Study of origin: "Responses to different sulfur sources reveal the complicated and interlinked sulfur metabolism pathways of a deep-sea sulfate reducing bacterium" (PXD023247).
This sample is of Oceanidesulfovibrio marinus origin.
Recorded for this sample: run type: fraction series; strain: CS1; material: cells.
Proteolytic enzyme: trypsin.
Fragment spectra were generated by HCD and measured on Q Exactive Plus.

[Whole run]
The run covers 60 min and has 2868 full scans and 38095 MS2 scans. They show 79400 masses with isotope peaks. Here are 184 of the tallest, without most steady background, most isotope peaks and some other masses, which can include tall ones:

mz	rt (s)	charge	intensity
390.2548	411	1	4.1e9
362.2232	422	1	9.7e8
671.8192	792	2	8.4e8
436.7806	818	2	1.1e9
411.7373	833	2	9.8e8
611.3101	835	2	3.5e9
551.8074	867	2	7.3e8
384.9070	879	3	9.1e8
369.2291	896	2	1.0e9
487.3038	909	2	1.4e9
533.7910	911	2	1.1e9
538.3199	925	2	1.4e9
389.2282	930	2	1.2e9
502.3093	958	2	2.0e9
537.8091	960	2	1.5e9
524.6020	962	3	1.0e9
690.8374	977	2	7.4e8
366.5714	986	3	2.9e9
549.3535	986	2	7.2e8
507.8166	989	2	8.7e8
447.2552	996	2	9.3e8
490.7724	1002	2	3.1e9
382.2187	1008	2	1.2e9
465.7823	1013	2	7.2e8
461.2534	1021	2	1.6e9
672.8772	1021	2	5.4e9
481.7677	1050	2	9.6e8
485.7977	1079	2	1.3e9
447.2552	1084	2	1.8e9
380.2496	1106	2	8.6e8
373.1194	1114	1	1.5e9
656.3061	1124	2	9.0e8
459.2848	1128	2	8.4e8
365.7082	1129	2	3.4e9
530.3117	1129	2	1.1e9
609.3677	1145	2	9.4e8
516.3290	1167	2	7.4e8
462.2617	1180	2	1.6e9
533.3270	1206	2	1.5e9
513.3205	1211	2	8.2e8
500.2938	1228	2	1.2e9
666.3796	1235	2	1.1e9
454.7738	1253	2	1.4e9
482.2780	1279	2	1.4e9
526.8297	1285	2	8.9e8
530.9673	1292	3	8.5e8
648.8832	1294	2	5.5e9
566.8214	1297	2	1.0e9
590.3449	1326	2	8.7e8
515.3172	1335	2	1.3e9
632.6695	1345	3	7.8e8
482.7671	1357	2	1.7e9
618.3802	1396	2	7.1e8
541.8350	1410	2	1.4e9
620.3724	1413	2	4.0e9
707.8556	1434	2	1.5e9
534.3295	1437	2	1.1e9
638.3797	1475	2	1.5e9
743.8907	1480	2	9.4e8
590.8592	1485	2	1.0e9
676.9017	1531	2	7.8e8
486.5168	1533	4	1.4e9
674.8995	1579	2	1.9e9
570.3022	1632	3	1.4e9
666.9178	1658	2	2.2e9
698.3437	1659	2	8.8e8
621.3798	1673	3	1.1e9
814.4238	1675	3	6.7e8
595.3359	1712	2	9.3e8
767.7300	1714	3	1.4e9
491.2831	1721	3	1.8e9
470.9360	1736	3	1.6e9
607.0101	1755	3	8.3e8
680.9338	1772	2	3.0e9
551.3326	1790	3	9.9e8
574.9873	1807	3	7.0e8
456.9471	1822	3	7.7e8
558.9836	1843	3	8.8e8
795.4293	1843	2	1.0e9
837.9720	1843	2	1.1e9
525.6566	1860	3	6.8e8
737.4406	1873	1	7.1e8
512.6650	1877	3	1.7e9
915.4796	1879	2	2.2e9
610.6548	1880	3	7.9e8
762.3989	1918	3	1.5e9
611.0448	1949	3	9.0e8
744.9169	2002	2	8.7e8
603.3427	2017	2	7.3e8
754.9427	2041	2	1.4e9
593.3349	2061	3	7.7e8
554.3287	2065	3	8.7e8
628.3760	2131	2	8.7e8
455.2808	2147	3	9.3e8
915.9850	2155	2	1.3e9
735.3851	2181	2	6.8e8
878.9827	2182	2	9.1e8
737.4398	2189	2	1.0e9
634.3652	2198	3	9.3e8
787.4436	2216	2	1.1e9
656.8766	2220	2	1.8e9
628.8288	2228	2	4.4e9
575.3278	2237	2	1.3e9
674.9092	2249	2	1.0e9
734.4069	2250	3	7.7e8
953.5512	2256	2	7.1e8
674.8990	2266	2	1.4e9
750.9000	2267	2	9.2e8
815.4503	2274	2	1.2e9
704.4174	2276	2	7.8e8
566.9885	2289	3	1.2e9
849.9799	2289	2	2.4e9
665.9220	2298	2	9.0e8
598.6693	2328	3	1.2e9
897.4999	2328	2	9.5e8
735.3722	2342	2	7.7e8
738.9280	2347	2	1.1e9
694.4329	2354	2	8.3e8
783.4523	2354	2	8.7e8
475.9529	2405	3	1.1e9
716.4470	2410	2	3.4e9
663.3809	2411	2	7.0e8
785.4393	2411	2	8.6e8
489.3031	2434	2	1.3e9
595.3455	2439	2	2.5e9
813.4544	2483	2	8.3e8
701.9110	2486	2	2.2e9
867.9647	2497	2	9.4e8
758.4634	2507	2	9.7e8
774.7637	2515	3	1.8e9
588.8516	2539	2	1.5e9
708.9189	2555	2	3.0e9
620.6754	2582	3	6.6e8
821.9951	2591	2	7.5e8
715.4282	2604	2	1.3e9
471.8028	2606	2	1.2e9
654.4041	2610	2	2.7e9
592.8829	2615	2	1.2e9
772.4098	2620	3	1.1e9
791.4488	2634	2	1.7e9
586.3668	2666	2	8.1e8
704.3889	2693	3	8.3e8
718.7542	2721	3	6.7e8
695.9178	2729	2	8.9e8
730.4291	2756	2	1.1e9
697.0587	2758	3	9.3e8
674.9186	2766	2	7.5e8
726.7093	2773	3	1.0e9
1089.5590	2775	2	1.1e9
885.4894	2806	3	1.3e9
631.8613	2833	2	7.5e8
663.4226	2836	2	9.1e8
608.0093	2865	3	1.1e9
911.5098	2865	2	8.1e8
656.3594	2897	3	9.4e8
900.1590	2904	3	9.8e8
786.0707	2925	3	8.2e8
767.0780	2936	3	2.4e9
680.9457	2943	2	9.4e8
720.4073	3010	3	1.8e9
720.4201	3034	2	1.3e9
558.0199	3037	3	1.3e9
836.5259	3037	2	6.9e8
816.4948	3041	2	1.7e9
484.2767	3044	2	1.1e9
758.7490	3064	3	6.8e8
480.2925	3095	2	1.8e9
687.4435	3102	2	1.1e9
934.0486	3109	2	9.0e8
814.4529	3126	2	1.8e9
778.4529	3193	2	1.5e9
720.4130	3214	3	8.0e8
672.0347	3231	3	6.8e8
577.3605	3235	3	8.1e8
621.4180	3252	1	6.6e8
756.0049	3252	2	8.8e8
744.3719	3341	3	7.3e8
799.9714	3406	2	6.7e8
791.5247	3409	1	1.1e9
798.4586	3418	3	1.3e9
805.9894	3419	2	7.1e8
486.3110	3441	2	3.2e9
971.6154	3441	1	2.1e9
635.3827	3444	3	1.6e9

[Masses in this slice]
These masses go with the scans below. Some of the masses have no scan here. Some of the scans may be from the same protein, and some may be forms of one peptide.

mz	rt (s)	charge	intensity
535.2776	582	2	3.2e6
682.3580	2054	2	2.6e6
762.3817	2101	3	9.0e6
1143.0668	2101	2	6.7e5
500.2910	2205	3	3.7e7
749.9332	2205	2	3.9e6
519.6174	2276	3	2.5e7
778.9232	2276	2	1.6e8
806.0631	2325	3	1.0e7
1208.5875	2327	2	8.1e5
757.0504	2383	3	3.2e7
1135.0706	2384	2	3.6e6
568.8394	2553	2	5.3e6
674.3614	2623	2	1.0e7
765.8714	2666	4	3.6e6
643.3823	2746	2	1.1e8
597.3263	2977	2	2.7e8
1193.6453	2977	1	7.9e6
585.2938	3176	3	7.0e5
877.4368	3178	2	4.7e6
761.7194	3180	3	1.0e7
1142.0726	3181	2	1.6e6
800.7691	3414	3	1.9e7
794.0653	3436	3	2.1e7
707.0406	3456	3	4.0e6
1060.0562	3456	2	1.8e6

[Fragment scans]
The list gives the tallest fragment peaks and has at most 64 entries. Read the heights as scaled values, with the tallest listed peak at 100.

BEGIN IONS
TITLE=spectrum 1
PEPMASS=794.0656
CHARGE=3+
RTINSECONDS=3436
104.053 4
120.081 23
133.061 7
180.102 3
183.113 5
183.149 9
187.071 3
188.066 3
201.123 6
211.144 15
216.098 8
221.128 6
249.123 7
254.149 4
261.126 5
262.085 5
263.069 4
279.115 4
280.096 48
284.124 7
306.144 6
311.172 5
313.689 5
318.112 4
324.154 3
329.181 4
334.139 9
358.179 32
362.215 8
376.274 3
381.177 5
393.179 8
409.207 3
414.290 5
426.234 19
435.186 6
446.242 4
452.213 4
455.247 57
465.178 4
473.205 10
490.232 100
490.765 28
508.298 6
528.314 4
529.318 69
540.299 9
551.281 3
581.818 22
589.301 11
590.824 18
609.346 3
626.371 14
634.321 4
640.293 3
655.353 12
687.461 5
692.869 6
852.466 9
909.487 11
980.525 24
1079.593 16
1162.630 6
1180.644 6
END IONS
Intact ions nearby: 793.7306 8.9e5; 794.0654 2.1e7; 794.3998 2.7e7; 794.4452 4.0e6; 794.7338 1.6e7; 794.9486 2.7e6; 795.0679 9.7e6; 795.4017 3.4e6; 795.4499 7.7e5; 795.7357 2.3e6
Putative peptide: (tmt)-AIDPPEGAVTFGEMFVPLM(ox)N
ID confidence: very strong
Peak labels: {"133.06": "y1", "280.10": "y2", "393.18": "y3", "490.23": "y4", "589.30": "y5", "414.29": "b2", "529.32": "b3", "626.37": "b4", "852.47": "b6", "909.49": "b7", "980.53": "b8", "1079.59": "b9", "1180.64": "b10", "216.10": "y2-64", "262.09": "y2-18", "263.07": "y2-17", "329.18": "y3-64", "426.23": "y4-64", "473.21": "y4-17", "1162.63": "b10-18", "183.11": "internal VT-18", "183.15": "internal PL-28", "187.07": "internal EG", "201.12": "internal VT", "211.14": "internal PL", "221.13": "internal TF-28", "249.12": "internal TF", "261.13": "internal LM(ox)", "279.12": "internal MF", "284.12": "internal PEG", "306.14": "internal TFG", "318.11": "internal GEM", "324.15": "internal PPE", "334.14": "internal FGE", "358.18": "internal PLM(ox)", "381.18": "internal PPEG", "435.19": "internal TFGE", "452.21": "internal PPEGA", "465.18": "internal FGEM", "551.28": "internal PPEGAV", "104.05": "imm(M)", "120.08": "imm(F)"}

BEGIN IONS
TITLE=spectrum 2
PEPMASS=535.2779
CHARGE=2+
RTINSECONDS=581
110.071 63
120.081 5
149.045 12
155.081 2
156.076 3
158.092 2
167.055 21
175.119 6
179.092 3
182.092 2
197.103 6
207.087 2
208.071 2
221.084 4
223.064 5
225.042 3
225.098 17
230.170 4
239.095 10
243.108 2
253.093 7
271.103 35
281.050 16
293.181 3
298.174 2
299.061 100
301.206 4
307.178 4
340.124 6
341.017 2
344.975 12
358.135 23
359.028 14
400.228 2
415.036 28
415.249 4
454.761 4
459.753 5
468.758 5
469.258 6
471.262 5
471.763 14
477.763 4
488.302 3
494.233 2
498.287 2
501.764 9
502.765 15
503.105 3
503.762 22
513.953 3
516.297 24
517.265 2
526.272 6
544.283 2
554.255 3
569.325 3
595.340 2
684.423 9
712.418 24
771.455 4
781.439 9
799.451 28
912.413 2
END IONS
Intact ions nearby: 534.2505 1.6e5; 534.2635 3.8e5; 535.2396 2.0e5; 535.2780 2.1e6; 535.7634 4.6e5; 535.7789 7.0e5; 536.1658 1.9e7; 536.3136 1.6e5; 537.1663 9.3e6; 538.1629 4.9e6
Putative peptide: (tmt)-ANTPVSHD
ID confidence: very strong
Peak labels: {"271.10": "y2", "358.14": "y3", "554.26": "y5", "301.21": "b1", "415.25": "b2", "516.30": "b3", "712.42": "b5", "799.45": "b6", "468.76": "b7^2+", "253.09": "y2-18", "340.12": "y3-18", "498.29": "b3-18", "595.34": "b4-18", "781.44": "b6-18", "459.75": "b7-18^2+", "488.30": "a3", "684.42": "a5", "771.46": "a6", "526.27": "parent-18^2+", "298.17": "internal TPV", "110.07": "imm(H)", "230.17": "cleaved tag"}

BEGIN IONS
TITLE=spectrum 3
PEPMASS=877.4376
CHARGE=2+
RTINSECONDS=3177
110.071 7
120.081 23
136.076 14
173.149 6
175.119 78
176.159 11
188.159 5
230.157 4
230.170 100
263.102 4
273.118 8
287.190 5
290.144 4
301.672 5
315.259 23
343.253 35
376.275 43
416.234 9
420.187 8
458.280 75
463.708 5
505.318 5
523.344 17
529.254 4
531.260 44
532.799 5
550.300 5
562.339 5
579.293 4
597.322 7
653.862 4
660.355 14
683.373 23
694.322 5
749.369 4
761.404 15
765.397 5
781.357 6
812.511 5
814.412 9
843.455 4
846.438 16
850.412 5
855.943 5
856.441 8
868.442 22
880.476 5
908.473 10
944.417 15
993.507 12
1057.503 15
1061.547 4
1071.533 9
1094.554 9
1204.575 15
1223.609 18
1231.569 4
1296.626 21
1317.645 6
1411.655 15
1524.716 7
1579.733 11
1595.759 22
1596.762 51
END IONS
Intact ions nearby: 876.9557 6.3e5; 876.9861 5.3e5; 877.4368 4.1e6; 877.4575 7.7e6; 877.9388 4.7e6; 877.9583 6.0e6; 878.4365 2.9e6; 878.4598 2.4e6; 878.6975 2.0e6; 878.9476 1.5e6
Putative peptide: (tmt)-GEDYSYIFLFDR
ID confidence: very strong
Peak labels: {"175.12": "y1", "290.14": "y2", "550.30": "y4", "1223.61": "y9", "287.19": "b1", "416.23": "b2", "531.26": "b3", "694.32": "b4", "781.36": "b5", "944.42": "b6", "1057.50": "b7", "1204.58": "b8", "1317.65": "b9", "1579.73": "b11", "273.12": "y2-17", "420.19": "y3-17", "120.08": "imm(F)", "136.08": "imm(Y)", "230.17": "cleaved tag"}

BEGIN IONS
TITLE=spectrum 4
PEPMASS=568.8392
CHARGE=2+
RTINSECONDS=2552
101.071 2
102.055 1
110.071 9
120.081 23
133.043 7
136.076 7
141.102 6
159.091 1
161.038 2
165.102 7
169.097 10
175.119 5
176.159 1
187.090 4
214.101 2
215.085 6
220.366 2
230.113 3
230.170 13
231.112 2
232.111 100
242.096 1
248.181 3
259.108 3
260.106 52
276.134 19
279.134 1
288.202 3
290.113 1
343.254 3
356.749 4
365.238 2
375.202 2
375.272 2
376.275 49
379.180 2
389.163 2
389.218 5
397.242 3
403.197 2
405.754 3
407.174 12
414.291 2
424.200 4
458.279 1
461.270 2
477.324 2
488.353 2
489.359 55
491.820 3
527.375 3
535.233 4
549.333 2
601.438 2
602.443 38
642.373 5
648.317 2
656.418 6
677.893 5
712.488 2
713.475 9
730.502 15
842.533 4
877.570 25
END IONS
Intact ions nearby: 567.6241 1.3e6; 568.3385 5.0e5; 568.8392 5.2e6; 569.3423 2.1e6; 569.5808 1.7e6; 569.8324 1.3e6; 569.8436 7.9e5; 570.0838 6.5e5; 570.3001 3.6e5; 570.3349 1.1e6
Putative peptide: C(cam)VFQLLK(tmt)
ID confidence: very strong
Peak labels: {"376.28": "y1", "489.36": "y2", "602.44": "y3", "730.50": "y4", "877.57": "y5", "260.11": "b2", "407.17": "b3", "535.23": "b4", "648.32": "b5", "712.49": "y4-18", "713.48": "y4-17", "242.10": "b2-18", "389.16": "b3-18", "133.04": "a1", "232.11": "a2", "379.18": "a3", "276.13": "internal FQ", "375.20": "internal VFQ", "389.22": "internal FQL", "101.07": "imm(Q)", "120.08": "imm(F)", "230.17": "cleaved tag"}

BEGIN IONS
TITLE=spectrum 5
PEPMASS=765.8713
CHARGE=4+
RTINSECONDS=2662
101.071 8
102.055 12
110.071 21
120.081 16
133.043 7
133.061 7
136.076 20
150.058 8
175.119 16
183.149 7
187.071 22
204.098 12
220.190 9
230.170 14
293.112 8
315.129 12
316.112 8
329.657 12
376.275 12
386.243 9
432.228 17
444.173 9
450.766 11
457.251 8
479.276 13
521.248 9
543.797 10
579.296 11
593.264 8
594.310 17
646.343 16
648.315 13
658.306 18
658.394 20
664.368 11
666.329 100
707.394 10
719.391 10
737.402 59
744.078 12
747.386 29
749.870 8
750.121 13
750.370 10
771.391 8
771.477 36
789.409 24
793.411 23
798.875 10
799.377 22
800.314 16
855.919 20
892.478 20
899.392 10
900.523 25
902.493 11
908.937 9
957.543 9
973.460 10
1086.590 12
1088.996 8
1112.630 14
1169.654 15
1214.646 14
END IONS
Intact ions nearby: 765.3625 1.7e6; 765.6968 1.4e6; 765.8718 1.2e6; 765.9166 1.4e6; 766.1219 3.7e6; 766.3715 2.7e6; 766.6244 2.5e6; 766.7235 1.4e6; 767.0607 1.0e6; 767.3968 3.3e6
Putative peptide: (tmt)-LDGMFVLGTSHADNEEC(cam)ALIHQAM(ox)R
ID confidence: strong
Peak labels: {"175.12": "y1", "521.25": "y4", "658.31": "y5", "329.66": "y5^2+", "771.39": "y6", "646.34": "b4", "793.41": "b5", "892.48": "b6", "908.94": "b15^2+", "973.46": "b16^2+", "1089.00": "b18^2+", "457.25": "y4-64", "594.31": "y5-64", "707.39": "y6-64", "749.87": "parent-64^4+", "101.07": "imm(Q)", "102.06": "imm(E)", "110.07": "imm(H)", "120.08": "imm(F)", "133.04": "imm(C(cam))", "230.17": "cleaved tag", "750.12": "parent-64^4+ iso1", "750.37": "parent-64^4+ iso2"}

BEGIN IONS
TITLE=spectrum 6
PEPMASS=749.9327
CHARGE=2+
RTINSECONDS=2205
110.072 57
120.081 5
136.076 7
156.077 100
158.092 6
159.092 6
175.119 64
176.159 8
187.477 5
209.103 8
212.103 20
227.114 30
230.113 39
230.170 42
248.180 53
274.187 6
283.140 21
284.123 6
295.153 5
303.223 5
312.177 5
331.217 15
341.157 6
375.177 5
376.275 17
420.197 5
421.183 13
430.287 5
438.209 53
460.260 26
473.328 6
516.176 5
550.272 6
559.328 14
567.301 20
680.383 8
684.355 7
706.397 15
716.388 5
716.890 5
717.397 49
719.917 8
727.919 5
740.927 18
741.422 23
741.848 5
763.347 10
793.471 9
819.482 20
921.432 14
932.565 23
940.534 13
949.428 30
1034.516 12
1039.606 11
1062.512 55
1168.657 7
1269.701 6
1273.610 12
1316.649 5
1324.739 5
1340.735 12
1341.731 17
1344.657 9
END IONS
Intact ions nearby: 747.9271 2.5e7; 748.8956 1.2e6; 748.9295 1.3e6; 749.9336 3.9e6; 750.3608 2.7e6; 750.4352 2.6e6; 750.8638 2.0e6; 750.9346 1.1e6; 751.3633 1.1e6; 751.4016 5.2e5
Putative peptide: (tmt)-TEVFLLPSAHR
ID confidence: very strong
Peak labels: {"175.12": "y1", "312.18": "y2", "567.30": "y5", "680.38": "y6", "793.47": "y7", "940.53": "y8", "1039.61": "y9", "1168.66": "y10", "331.22": "b1", "460.26": "b2", "559.33": "b3", "706.40": "b4", "819.48": "b5", "932.57": "b6", "1324.74": "b10", "158.09": "y1-17", "295.15": "y2-17", "550.27": "y5-17", "303.22": "a1", "740.93": "parent-18^2+", "741.42": "parent-17^2+", "110.07": "imm(H)", "120.08": "imm(F)", "230.17": "cleaved tag"}

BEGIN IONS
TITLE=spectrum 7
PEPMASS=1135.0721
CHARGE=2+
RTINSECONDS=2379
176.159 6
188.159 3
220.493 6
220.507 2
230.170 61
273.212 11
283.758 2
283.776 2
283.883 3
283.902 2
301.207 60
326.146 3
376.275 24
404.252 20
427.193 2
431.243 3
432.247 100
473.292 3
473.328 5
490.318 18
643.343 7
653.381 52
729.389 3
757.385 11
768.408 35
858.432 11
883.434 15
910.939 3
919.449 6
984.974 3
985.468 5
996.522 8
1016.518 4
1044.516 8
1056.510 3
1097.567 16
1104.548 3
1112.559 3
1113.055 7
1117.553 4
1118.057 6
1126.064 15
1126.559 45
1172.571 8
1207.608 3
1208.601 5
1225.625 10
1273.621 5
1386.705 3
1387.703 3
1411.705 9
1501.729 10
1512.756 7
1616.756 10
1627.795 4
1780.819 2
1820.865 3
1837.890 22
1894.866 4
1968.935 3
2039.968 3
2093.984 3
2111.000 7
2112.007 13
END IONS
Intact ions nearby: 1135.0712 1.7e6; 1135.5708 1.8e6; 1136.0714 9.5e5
Putative peptide: (tmt)-AMPNNTWQTLDDYNK(tmt)
ID confidence: very strong
Peak labels: {"376.28": "y1", "490.32": "y2", "653.38": "y3", "768.41": "y4", "883.43": "y5", "996.52": "y6", "1097.57": "y7", "1225.63": "y8", "1411.71": "y9", "1512.76": "y10", "1837.89": "y13", "919.45": "y13^2+", "1968.94": "y14", "984.97": "y14^2+", "301.21": "b1", "432.25": "b2", "643.34": "b4", "757.39": "b5", "858.43": "b6", "1044.52": "b7", "1172.57": "b8", "1273.62": "b9", "1386.71": "b10", "1501.73": "b11", "1616.76": "b12", "473.29": "y2-17", "1207.61": "y8-18", "1208.60": "y8-17", "1820.87": "y13-17", "910.94": "y13-17^2+", "273.21": "a1", "404.25": "a2", "729.39": "a5", "1016.52": "a7", "1126.06": "parent-18^2+", "1126.56": "parent-17^2+", "326.15": "internal PNN", "427.19": "internal PNNT", "230.17": "cleaved tag", "985.47": "y14^2+ iso1", "1387.70": "b10 iso1"}

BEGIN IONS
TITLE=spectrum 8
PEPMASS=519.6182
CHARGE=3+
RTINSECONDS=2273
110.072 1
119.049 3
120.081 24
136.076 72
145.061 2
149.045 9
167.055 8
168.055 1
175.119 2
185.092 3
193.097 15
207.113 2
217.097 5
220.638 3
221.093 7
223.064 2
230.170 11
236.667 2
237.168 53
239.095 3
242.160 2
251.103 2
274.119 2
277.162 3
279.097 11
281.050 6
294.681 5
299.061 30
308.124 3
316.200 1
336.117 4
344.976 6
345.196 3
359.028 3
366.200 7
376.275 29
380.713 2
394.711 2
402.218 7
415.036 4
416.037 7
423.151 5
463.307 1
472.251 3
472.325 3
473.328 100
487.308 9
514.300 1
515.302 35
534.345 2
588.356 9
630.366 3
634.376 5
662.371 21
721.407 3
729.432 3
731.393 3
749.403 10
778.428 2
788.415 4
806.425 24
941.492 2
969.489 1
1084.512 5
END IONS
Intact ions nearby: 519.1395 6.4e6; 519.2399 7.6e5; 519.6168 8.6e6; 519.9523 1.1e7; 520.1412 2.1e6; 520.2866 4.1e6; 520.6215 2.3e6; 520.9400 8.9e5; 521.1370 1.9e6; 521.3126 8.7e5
Putative peptide: (tmt)-DGLFSGYDPK(tmt)
ID confidence: very strong
Peak labels: {"376.28": "y1", "473.33": "y2", "237.17": "y2^2+", "588.36": "y3", "294.68": "y3^2+", "345.20": "b1", "402.22": "b2", "515.30": "b3", "662.37": "b4", "749.40": "b5", "806.43": "b6", "969.49": "b7", "1084.51": "b8", "731.39": "b5-18", "788.42": "b6-18", "487.31": "a3", "634.38": "a4", "721.41": "a5", "778.43": "a6", "941.49": "a7", "145.06": "internal SG", "193.10": "internal GY-28", "221.09": "internal GY", "251.10": "internal YD-28", "279.10": "internal YD", "308.12": "internal SGY", "336.12": "internal GYD", "423.15": "internal SGYD", "120.08": "imm(F)", "136.08": "imm(Y)", "230.17": "cleaved tag"}

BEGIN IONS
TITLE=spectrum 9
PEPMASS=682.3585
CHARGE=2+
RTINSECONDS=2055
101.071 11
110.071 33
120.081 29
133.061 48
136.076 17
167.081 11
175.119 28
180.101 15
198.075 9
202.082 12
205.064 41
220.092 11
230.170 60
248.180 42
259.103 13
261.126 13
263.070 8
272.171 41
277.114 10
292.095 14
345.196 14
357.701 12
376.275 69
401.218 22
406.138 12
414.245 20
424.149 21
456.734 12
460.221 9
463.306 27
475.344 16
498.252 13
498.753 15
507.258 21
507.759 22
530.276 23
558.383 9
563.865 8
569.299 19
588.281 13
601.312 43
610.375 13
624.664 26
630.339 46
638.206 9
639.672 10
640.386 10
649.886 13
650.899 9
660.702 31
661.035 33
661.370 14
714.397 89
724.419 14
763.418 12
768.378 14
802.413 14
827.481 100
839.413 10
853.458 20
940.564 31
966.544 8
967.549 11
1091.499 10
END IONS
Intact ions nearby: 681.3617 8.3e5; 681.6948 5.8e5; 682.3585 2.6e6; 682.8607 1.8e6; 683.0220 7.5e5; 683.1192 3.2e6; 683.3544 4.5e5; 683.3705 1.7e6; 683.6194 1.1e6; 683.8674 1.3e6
Putative peptide: (tmt)-NADAILIM(ox)GSN
ID confidence: very strong
Peak labels: {"133.06": "y1", "220.09": "y2", "277.11": "y3", "424.15": "y4", "530.28": "b3", "601.31": "b4", "714.40": "b5", "827.48": "b6", "940.56": "b7", "202.08": "y2-18", "259.10": "y3-18", "406.14": "y4-18", "292.10": "internal M(ox)GS", "230.17": "cleaved tag"}

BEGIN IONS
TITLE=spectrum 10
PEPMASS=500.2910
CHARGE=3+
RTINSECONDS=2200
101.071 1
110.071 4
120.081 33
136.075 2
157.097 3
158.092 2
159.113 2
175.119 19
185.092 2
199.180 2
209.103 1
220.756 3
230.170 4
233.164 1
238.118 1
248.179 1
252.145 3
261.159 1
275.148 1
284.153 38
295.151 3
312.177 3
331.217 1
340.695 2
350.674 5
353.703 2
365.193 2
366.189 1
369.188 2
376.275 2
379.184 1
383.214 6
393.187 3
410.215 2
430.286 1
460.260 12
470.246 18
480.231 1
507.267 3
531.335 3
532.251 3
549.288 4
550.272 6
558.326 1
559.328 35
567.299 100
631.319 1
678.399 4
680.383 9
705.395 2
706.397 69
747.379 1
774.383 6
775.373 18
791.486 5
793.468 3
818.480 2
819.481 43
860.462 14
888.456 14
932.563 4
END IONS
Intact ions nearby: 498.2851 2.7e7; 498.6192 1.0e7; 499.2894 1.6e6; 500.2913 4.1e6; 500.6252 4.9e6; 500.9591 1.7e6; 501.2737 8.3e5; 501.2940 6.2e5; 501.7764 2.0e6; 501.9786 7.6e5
The same neutral mass as scan 6, in a different charge state and at about the same time. The peaks in common include that scan's b4, b5, b6, y1, y2, y5, y6 and y7.
Putative peptide: (tmt)-TEVFLLPSAHR
ID confidence: very strong
Peak labels: {"175.12": "y1", "312.18": "y2", "383.21": "y3", "470.25": "y4", "567.30": "y5", "284.15": "y5^2+", "680.38": "y6", "340.70": "y6^2+", "793.47": "y7", "331.22": "b1", "460.26": "b2", "559.33": "b3", "706.40": "b4", "819.48": "b5", "932.56": "b6", "158.09": "y1-17", "295.15": "y2-17", "366.19": "y3-17", "549.29": "y5-18", "550.27": "y5-17", "275.15": "y5-18^2+", "531.34": "a3", "678.40": "a4", "791.49": "a5", "157.10": "internal PS-28", "185.09": "internal PS", "209.10": "internal AH", "233.16": "internal FL-28", "261.16": "internal FL", "393.19": "internal PSAH", "110.07": "imm(H)", "120.08": "imm(F)", "230.17": "cleaved tag"}

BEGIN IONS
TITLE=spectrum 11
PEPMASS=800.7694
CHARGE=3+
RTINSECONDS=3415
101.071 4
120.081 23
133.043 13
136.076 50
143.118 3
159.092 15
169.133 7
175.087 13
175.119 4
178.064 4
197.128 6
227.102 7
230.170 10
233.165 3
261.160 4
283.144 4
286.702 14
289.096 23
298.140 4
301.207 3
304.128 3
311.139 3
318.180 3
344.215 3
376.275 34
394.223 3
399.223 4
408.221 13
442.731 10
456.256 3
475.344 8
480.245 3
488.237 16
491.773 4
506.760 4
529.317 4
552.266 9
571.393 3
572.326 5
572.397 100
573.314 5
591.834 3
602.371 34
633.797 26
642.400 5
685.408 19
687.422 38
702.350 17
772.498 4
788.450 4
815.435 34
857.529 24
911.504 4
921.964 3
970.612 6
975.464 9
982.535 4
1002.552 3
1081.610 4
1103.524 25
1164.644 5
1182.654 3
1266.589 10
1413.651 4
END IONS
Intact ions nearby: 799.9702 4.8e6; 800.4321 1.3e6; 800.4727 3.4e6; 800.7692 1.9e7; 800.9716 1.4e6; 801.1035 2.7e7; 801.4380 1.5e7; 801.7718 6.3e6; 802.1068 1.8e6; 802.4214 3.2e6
Putative peptide: (tmt)-EGGVLPEAVTW(ox)LDWPEK(tmt)
ID confidence: moderate
Peak labels: {"376.28": "y1", "602.37": "y3", "788.45": "y4", "572.33": "b4", "685.41": "b5", "911.50": "b7", "982.54": "b8", "1081.61": "b9", "1182.65": "b10", "1164.64": "b10-18", "159.09": "imm(W)", "230.17": "cleaved tag"}

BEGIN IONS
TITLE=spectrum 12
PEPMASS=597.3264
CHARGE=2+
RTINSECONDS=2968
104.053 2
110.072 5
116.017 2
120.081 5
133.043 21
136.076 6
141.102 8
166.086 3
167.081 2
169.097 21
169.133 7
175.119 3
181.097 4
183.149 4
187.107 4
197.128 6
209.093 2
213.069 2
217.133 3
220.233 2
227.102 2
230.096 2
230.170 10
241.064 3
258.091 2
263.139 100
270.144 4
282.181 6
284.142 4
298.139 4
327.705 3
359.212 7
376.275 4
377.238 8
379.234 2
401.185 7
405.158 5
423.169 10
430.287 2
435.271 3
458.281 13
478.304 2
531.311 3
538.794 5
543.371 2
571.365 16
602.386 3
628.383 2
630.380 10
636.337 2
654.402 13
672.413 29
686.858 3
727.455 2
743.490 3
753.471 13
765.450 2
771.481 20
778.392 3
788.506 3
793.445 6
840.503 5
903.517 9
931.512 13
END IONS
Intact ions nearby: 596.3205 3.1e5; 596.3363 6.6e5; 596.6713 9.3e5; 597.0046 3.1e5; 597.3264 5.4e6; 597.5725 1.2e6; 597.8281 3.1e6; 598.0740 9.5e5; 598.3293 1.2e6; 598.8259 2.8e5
Putative peptide: (tmt)-EVITVC(cam)PF
ID confidence: very strong
Peak labels: {"166.09": "y1", "263.14": "y2", "423.17": "y3", "359.21": "b1", "458.28": "b2", "571.37": "b3", "672.41": "b4", "771.48": "b5", "931.51": "b6", "405.16": "y3-18", "654.40": "b4-18", "753.47": "b5-18", "430.29": "a2", "543.37": "a3", "743.49": "a5", "903.52": "a6", "230.10": "internal C(cam)P-28", "258.09": "internal C(cam)P", "120.08": "imm(F)", "133.04": "imm(C(cam))", "230.17": "cleaved tag"}

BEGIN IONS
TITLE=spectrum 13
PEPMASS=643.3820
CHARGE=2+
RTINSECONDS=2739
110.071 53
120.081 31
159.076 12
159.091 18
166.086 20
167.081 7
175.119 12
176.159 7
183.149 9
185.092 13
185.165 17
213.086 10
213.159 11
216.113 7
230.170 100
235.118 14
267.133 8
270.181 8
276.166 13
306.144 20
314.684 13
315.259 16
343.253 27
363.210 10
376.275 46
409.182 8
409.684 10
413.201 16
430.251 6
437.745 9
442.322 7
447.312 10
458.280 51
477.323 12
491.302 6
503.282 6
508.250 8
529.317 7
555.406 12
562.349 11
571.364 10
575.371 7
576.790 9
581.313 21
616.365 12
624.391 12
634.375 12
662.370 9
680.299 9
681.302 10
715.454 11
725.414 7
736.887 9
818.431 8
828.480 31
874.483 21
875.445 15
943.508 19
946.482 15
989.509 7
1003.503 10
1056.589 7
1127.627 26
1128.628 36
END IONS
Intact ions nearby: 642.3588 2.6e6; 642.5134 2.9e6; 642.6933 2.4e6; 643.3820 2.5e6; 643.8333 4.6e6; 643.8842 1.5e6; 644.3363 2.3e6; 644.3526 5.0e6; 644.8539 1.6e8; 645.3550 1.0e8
Putative peptide: (tmt)-IN(deam)GFFTK(tmt)
ID confidence: very strong
Peak labels: {"376.28": "y1", "477.32": "y2", "624.39": "y3", "828.48": "y5", "943.51": "y6", "343.25": "b1", "458.28": "b2", "662.37": "b4", "315.26": "a1", "634.38": "parent-18^2+", "120.08": "imm(F)", "230.17": "cleaved tag"}

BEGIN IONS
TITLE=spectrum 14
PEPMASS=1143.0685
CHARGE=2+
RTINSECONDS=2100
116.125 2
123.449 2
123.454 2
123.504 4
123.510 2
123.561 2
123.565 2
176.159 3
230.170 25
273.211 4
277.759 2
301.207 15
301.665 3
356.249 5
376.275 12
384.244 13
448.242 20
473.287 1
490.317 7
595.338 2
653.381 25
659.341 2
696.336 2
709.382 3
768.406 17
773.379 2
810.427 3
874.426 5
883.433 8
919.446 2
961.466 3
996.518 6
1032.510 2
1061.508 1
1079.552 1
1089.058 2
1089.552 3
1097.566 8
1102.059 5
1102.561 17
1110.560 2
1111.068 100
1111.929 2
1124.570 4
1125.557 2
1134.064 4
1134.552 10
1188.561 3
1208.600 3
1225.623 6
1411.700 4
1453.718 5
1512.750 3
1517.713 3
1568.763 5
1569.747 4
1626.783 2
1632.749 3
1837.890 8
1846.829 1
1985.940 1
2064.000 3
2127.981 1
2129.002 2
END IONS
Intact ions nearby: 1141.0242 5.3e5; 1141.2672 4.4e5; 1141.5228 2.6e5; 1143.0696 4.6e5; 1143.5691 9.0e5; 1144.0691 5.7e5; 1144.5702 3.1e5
Relative to scan 7, the neutral mass is about 15.99 Da heavier. Recurring here: scan 7's y5, y6, y7, y8, y9, y10, y13 and y13^2+. Shifted by that mass: scan 7's b2 to 448.24, b4 to 659.34, b5 to 773.38, b6 to 874.43, b8 to 1188.56.
Putative peptide: (tmt)-AM(ox)PNNTWQTLDDYNK(tmt)
ID confidence: very strong
Peak labels: {"376.28": "y1", "490.32": "y2", "653.38": "y3", "768.41": "y4", "883.43": "y5", "996.52": "y6", "1097.57": "y7", "1225.62": "y8", "1411.70": "y9", "1512.75": "y10", "1626.78": "y11", "1837.89": "y13", "919.45": "y13^2+", "301.21": "b1", "448.24": "b2", "659.34": "b4", "773.38": "b5", "874.43": "b6", "1188.56": "b8", "1517.71": "b11", "1632.75": "b12", "473.29": "y2-17", "1079.55": "y7-18", "1208.60": "y8-17", "384.24": "b2-64", "595.34": "b4-64", "709.38": "b5-64", "810.43": "b6-64", "1124.57": "b8-64", "1453.72": "b11-64", "273.21": "a1", "1111.07": "parent-64^2+", "1134.06": "parent-18^2+", "1134.55": "parent-17^2+", "230.17": "cleaved tag"}

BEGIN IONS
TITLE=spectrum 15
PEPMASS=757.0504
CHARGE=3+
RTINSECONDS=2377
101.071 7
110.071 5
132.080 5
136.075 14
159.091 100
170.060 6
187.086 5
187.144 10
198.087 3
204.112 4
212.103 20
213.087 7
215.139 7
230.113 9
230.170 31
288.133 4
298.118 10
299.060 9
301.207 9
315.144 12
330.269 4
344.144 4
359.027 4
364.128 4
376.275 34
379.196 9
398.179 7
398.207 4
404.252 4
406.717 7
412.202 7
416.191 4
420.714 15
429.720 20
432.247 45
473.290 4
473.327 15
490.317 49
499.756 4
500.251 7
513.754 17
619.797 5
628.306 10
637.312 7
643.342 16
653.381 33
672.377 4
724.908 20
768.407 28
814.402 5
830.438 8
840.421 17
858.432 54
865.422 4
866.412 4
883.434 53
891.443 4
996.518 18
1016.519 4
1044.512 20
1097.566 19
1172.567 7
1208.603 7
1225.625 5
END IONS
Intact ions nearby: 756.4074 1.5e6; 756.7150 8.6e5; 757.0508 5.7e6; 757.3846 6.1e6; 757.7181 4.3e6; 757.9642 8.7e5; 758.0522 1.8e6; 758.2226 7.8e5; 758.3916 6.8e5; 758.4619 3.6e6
The same neutral mass as scan 7, at another charge and at about the same time. Shared peaks include that scan's y1, y2, y3, y4, y5, y6, y7 and y8.
Putative peptide: (tmt)-AMPNNTWQTLDDYNK(tmt)
ID confidence: very strong
Peak labels: {"376.28": "y1", "490.32": "y2", "653.38": "y3", "768.41": "y4", "883.43": "y5", "996.52": "y6", "1097.57": "y7", "1225.63": "y8", "301.21": "b1", "432.25": "b2", "643.34": "b4", "858.43": "b6", "1044.51": "b7", "1172.57": "b8", "473.29": "y2-17", "865.42": "y5-18", "866.41": "y5-17", "1208.60": "y8-17", "840.42": "b6-18", "404.25": "a2", "830.44": "a6", "1016.52": "a7", "187.14": "internal TL-28", "212.10": "internal PN", "215.14": "internal TL", "230.11": "internal QT", "288.13": "internal TW", "315.14": "internal WQ", "344.14": "internal LDD", "398.18": "internal TWQ-18", "416.19": "internal TWQ", "101.07": "imm(Q)", "136.08": "imm(Y)", "159.09": "imm(W)", "230.17": "cleaved tag"}

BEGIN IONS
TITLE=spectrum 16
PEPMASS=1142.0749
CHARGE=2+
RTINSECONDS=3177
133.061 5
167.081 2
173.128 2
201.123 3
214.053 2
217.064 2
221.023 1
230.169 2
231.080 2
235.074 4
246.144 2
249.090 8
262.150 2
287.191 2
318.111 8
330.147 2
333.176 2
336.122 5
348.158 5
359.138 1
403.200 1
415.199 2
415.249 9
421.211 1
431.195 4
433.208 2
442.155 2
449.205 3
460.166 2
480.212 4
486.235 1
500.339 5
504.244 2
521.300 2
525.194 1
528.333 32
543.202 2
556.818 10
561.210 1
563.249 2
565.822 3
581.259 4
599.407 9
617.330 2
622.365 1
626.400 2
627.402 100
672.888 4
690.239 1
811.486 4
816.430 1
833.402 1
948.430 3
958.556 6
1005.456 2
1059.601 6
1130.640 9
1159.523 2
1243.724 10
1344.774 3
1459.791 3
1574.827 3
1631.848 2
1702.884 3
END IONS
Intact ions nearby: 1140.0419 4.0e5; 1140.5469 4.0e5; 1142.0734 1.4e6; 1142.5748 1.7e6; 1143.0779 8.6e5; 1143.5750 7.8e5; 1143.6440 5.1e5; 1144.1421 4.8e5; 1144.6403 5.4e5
Putative peptide: (tmt)-GQLVPSFTALTDDGATM(ox)SLN
ID confidence: very strong
Peak labels: {"133.06": "y1", "246.14": "y2", "333.18": "y3", "480.21": "y4", "581.26": "y5", "287.19": "b1", "415.25": "b2", "528.33": "b3", "627.40": "b4", "811.49": "b6", "958.56": "b7", "1059.60": "b8", "1130.64": "b9", "1243.72": "b10", "1344.77": "b11", "1459.79": "b12", "1574.83": "b13", "1631.85": "b14", "1702.88": "b15", "563.25": "y5-18", "500.34": "a3", "599.41": "a4", "173.13": "internal SL-28", "201.12": "internal SL", "217.06": "internal M(ox)S-18", "231.08": "internal TM(ox)-18", "235.07": "internal M(ox)S", "249.09": "internal TM(ox)", "318.11": "internal TM(ox)S-18", "330.15": "internal M(ox)SL-18", "336.12": "internal TM(ox)S", "348.16": "internal M(ox)SL", "433.21": "internal PSFT", "449.21": "internal TM(ox)SL", "504.24": "internal PSFTA", "617.33": "internal PSFTAL", "230.17": "cleaved tag"}

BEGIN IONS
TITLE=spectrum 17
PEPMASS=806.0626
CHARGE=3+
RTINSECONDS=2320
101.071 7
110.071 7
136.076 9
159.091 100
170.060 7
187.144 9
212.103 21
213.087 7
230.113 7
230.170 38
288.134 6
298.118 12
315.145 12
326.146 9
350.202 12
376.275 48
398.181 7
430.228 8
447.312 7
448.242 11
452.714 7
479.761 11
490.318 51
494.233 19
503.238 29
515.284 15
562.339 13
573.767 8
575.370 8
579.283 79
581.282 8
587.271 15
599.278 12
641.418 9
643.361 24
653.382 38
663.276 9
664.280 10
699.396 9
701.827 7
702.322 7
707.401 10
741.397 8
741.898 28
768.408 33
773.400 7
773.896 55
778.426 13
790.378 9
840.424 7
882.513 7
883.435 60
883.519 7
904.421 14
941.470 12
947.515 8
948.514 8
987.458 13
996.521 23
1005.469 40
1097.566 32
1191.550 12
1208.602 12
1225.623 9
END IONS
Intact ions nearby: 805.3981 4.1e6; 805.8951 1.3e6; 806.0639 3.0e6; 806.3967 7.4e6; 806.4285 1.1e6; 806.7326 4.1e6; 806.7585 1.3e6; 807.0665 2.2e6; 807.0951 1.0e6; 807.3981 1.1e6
Against scan 14, this peptide measures about 131.04 Da heavier. Recurring here: scan 14's y1, y2, y3, y4, y5, y6, y7 and y8. Moved by the same mass: that scan's b2 to 579.28 (b3 here), b4 to 790.38 (b5 here), b5 to 904.42 (b6 here), b6 to 1005.47 (b7 here).
Putative peptide: (tmt)-M(ox)AMPNNTWQTLDDYNK(tmt)
ID confidence: strong
Alternative assignments: (tmt)-MAM(ox)PNNTWQTLDDYNK(tmt) (very weak)
The site of the modification is ambiguous.
Peak labels, taking the likeliest candidate: {"376.28": "y1", "490.32": "y2", "653.38": "y3", "768.41": "y4", "883.44": "y5", "996.52": "y6", "1097.57": "y7", "1225.62": "y8", "448.24": "b2", "579.28": "b3", "790.38": "b5", "904.42": "b6", "1005.47": "b7", "1191.55": "b8", "1208.60": "y8-17", "430.23": "b2-18", "515.28": "b3-64", "840.42": "b6-64", "941.47": "b7-64", "987.46": "b7-18", "212.10": "internal PN", "230.11": "internal QT", "288.13": "internal TW", "315.15": "internal WQ", "326.15": "internal PNN", "101.07": "imm(Q)", "136.08": "imm(Y)", "159.09": "imm(W)", "230.17": "cleaved tag"}

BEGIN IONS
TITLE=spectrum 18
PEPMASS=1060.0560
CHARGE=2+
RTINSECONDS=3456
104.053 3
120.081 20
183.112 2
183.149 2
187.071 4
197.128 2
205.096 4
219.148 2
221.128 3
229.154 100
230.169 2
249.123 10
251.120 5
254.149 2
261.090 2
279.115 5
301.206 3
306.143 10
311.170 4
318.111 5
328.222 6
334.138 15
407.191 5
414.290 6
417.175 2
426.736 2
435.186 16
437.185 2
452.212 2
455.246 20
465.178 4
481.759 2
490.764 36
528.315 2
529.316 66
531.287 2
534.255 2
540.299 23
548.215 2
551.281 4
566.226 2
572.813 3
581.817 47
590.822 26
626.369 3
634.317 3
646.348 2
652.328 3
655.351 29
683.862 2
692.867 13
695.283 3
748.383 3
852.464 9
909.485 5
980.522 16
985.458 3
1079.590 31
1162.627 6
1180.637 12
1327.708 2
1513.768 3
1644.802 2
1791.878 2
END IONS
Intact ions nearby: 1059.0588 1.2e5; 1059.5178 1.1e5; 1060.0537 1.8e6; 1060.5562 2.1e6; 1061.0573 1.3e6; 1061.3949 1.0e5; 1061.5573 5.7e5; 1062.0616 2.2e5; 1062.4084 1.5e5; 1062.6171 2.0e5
Against scan 1, the neutral mass is about 261.08 Da lighter. The peaks in common include scan 1's b2, b3, b4, b6, b7, b8, b9 and b10. Shifted by that mass: scan 1's y4 to 229.15 (y2 here), y5 to 328.22 (y3 here).
Putative peptide: (tmt)-AIDPPEGAVTFGEMFVPL
ID confidence: very strong
Peak labels: {"229.15": "y2", "328.22": "y3", "301.21": "b1", "414.29": "b2", "529.32": "b3", "626.37": "b4", "852.46": "b6", "909.49": "b7", "980.52": "b8", "1079.59": "b9", "1180.64": "b10", "1327.71": "b11", "1513.77": "b13", "1644.80": "b14", "1791.88": "b15", "1162.63": "b10-18", "187.07": "internal EG", "197.13": "internal VP", "205.10": "internal FG", "221.13": "internal TF-28", "249.12": "internal TF", "251.12": "internal MF-28", "261.09": "internal EM", "279.12": "internal MF", "306.14": "internal TFG", "318.11": "internal GEM", "334.14": "internal FGE", "435.19": "internal TFGE", "452.21": "internal PPEGA", "465.18": "internal FGEM", "551.28": "internal PPEGAV", "104.05": "imm(M)", "120.08": "imm(F)", "230.17": "cleaved tag"}

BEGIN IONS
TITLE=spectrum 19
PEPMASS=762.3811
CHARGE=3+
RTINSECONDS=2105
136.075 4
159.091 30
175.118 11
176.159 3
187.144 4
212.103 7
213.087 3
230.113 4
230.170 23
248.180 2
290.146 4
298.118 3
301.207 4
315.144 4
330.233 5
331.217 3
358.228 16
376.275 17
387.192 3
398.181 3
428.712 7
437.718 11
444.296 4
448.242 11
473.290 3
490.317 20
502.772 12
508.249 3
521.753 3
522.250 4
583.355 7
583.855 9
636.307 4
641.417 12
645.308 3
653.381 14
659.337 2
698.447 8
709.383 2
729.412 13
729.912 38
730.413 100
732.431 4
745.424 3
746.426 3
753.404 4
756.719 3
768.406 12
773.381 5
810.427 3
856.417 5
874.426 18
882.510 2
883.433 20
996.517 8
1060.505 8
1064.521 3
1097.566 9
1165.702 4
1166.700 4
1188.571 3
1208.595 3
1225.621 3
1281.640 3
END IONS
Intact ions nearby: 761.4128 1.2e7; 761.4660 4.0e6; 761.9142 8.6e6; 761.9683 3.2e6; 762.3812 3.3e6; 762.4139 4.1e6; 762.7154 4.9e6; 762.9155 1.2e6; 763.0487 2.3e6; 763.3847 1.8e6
The same neutral mass as scan 14, at another charge and at about the same time. The peaks in common include scan 14's y1, y2, y3, y4, y5, y6, y7 and y8.
Putative peptide: (tmt)-AM(ox)PNNTWQTLDDYNK(tmt)
ID confidence: very strong
Peak labels: {"376.28": "y1", "490.32": "y2", "653.38": "y3", "768.41": "y4", "883.43": "y5", "996.52": "y6", "1097.57": "y7", "1225.62": "y8", "301.21": "b1", "448.24": "b2", "659.34": "b4", "773.38": "b5", "874.43": "b6", "1060.51": "b7", "1188.57": "b8", "473.29": "y2-17", "1208.60": "y8-17", "709.38": "b5-64", "810.43": "b6-64", "856.42": "b6-18", "136.08": "imm(Y)", "159.09": "imm(W)", "230.17": "cleaved tag"}

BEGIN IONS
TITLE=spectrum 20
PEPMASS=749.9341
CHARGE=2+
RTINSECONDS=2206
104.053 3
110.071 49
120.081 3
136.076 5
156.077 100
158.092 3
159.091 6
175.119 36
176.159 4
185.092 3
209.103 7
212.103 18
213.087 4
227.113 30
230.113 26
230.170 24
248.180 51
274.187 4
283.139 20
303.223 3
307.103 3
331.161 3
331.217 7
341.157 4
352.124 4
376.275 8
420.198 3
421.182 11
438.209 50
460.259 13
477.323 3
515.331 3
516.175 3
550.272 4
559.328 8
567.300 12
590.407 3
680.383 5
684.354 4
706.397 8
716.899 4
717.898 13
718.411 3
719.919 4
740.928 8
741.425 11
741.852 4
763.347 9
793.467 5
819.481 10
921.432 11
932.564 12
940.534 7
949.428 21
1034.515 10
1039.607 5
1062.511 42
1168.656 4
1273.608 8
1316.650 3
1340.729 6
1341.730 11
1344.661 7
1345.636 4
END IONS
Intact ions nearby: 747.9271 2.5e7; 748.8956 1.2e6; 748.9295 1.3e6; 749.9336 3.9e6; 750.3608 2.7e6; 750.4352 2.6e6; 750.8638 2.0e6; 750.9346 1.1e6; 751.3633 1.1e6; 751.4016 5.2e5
Same neutral mass as scan 10, in a different charge state and at about the same time. Recurring here: scan 10's b3, b4, b5, b6, y1, y5, y6 and y7.
Putative peptide: (tmt)-TEVFLLPSAHR
ID confidence: very strong
Peak labels: {"175.12": "y1", "567.30": "y5", "680.38": "y6", "793.47": "y7", "940.53": "y8", "1039.61": "y9", "1168.66": "y10", "331.22": "b1", "460.26": "b2", "559.33": "b3", "706.40": "b4", "819.48": "b5", "932.56": "b6", "158.09": "y1-17", "550.27": "y5-17", "303.22": "a1", "740.93": "parent-18^2+", "741.43": "parent-17^2+", "110.07": "imm(H)", "120.08": "imm(F)", "230.17": "cleaved tag"}

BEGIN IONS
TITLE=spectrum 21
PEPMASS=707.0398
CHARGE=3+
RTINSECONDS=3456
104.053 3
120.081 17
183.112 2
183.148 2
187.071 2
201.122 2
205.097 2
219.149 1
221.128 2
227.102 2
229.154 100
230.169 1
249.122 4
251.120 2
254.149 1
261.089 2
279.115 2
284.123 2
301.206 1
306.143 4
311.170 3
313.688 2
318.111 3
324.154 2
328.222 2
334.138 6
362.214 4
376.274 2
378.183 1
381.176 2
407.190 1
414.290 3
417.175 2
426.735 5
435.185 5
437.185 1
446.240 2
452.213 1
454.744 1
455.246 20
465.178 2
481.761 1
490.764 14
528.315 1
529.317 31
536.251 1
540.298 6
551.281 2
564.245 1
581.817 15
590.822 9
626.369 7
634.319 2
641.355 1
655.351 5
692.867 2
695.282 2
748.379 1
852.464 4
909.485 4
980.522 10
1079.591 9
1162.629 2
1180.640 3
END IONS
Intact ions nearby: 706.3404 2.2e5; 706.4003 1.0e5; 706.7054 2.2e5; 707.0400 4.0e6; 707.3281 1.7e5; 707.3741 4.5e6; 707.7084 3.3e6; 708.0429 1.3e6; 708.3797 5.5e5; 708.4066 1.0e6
The same neutral mass as scan 18, in a different charge state and at about the same time. Shared peaks include that scan's b4, b6, b7, b8, b9, b10, y2 and y3.
Putative peptide: (tmt)-AIDPPEGAVTFGEMFVPL
ID confidence: very strong
Peak labels: {"229.15": "y2", "328.22": "y3", "301.21": "b1", "414.29": "b2", "529.32": "b3", "626.37": "b4", "852.46": "b6", "909.49": "b7", "980.52": "b8", "1079.59": "b9", "1180.64": "b10", "1162.63": "b10-18", "183.11": "internal VT-18", "187.07": "internal EG", "201.12": "internal VT", "205.10": "internal FG", "221.13": "internal TF-28", "227.10": "internal PE", "249.12": "internal TF", "251.12": "internal MF-28", "261.09": "internal EM", "279.12": "internal MF", "284.12": "internal PEG", "306.14": "internal TFG", "318.11": "internal GEM", "324.15": "internal PPE", "334.14": "internal FGE", "378.18": "internal MFV", "381.18": "internal PPEG", "435.19": "internal TFGE", "452.21": "internal PPEGA", "465.18": "internal FGEM", "551.28": "internal PPEGAV", "104.05": "imm(M)", "120.08": "imm(F)", "230.17": "cleaved tag"}

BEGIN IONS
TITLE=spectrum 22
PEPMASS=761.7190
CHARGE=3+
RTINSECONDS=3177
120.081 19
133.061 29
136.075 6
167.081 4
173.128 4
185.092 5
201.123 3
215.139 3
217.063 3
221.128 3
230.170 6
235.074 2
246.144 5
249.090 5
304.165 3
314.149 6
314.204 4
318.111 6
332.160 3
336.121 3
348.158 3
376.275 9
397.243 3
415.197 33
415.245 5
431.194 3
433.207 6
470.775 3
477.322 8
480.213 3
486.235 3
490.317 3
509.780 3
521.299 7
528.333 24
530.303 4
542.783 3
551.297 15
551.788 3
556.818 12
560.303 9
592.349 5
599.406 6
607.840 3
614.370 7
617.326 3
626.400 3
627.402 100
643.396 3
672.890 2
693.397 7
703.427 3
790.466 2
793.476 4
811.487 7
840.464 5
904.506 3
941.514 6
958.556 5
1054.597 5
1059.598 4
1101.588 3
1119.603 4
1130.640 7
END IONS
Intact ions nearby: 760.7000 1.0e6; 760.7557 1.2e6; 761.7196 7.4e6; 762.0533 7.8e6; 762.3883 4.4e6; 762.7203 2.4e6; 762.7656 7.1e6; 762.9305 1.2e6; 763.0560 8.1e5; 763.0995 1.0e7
Same neutral mass as scan 16, at another charge and at about the same time. Shared peaks include scan 16's b4, b6, b7, b8, b9, y1, y2 and y4.
Putative peptide: (tmt)-GQLVPSFTALTDDGATM(ox)SLN
ID confidence: very strong
Peak labels: {"133.06": "y1", "246.14": "y2", "480.21": "y4", "415.25": "b2", "528.33": "b3", "627.40": "b4", "811.49": "b6", "958.56": "b7", "1059.60": "b8", "1130.64": "b9", "397.24": "b2-18", "793.48": "b6-18", "599.41": "a4", "167.08": "internal PS-18", "173.13": "internal SL-28", "185.09": "internal PS", "201.12": "internal SL", "215.14": "internal LT", "217.06": "internal M(ox)S-18", "235.07": "internal M(ox)S", "249.09": "internal TM(ox)", "314.15": "internal PSF-18", "318.11": "internal TM(ox)S-18", "332.16": "internal PSF", "336.12": "internal TM(ox)S", "348.16": "internal M(ox)SL", "433.21": "internal PSFT", "617.33": "internal PSFTAL", "120.08": "imm(F)", "230.17": "cleaved tag"}

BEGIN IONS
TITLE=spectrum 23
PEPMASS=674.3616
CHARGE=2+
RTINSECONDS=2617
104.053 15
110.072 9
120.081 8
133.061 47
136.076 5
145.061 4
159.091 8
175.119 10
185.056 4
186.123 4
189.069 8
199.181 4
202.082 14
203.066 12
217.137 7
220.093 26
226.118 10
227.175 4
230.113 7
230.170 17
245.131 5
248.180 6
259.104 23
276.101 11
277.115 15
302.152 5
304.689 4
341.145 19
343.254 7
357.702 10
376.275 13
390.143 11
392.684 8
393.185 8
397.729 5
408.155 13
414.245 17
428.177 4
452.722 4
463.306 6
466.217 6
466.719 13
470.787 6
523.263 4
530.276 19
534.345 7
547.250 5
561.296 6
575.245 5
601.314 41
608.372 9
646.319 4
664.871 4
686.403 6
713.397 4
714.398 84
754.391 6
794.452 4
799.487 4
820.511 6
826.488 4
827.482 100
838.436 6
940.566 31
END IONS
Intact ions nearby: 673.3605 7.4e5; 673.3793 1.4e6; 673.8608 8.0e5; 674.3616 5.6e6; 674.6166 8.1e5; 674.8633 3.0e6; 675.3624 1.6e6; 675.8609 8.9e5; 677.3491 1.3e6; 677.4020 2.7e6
Relative to scan 9, the neutral mass is about 15.99 Da lighter. Shared peaks include scan 9's b3, b4, b5, b6, b7, y1, y2 and y3. Moved by the same mass: that scan's y4 to 408.16.
Putative peptide: (tmt)-NADAILIMGSN
ID confidence: very strong
Peak labels: {"133.06": "y1", "220.09": "y2", "277.12": "y3", "408.16": "y4", "530.28": "b3", "601.31": "b4", "714.40": "b5", "827.48": "b6", "940.57": "b7", "202.08": "y2-18", "203.07": "y2-17", "259.10": "y3-18", "390.14": "y4-18", "686.40": "a5", "799.49": "a6", "145.06": "internal GS", "189.07": "internal MG", "199.18": "internal IL-28", "217.14": "internal IM-28", "227.18": "internal IL", "245.13": "internal IM", "276.10": "internal MGS", "302.15": "internal IMG", "104.05": "imm(M)", "230.17": "cleaved tag"}

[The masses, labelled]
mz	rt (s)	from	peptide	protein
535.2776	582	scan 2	(tmt)-ANTPVSHD	fdnG
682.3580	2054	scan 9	(tmt)-NADAILIM(ox)GSN	fdnG
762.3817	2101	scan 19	(tmt)-AM(ox)PNNTWQTLDDYNK(tmt)	fdnG
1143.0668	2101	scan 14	(tmt)-AM(ox)PNNTWQTLDDYNK(tmt)	fdnG
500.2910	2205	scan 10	(tmt)-TEVFLLPSAHR	fdnG
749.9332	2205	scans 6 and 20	(tmt)-TEVFLLPSAHR	fdnG
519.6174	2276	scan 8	(tmt)-DGLFSGYDPK(tmt)	fdnG
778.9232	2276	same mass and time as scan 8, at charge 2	(tmt)-DGLFSGYDPK(tmt)	fdnG
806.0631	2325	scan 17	(tmt)-M(ox)AMPNNTWQTLDDYNK(tmt) (site uncertain)	fdnG
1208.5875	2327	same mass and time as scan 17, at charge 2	(tmt)-M(ox)AMPNNTWQTLDDYNK(tmt) (site uncertain)	fdnG
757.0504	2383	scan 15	(tmt)-AMPNNTWQTLDDYNK(tmt)	fdnG
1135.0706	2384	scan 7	(tmt)-AMPNNTWQTLDDYNK(tmt)	fdnG
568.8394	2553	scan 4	C(cam)VFQLLK(tmt)	fdnG
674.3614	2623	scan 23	(tmt)-NADAILIMGSN	fdnG
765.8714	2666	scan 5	(tmt)-LDGMFVLGTSHADNEEC(cam)ALIHQAM(ox)R	fdnG
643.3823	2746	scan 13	(tmt)-IN(deam)GFFTK(tmt)	fdnG
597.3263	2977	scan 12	(tmt)-EVITVC(cam)PF	fdnG
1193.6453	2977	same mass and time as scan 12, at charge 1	(tmt)-EVITVC(cam)PF	fdnG
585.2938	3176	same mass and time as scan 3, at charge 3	(tmt)-GEDYSYIFLFDR	fdnG
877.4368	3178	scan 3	(tmt)-GEDYSYIFLFDR	fdnG
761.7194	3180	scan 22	(tmt)-GQLVPSFTALTDDGATM(ox)SLN	fdnG
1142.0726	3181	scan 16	(tmt)-GQLVPSFTALTDDGATM(ox)SLN	fdnG
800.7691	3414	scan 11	(tmt)-EGGVLPEAVTW(ox)LDWPEK(tmt) (uncertain)	fdnG, if the peptide is right
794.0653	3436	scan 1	(tmt)-AIDPPEGAVTFGEMFVPLM(ox)N	fdnG
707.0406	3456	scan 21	(tmt)-AIDPPEGAVTFGEMFVPL	fdnG
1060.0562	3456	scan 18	(tmt)-AIDPPEGAVTFGEMFVPL	fdnG

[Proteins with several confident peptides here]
- Scans 1, 2, 3, 4, 5, 6, 7, 8, 9, 10, 12, 13, 14, 15, 16, 17, 18, 19, 20, 21, 22 and 23: 14 peptides of Formate dehydrogenase-N subunit alpha (fdnG, A0ABX6NIA5). These scans cover residues 45-52, 151-175, 215-225, 312-321, 351-357, 460-483, 526-537, 599-609, 629-648, 683-689 and 701-720 of its 1012 residues. Scan 11 may belong here too.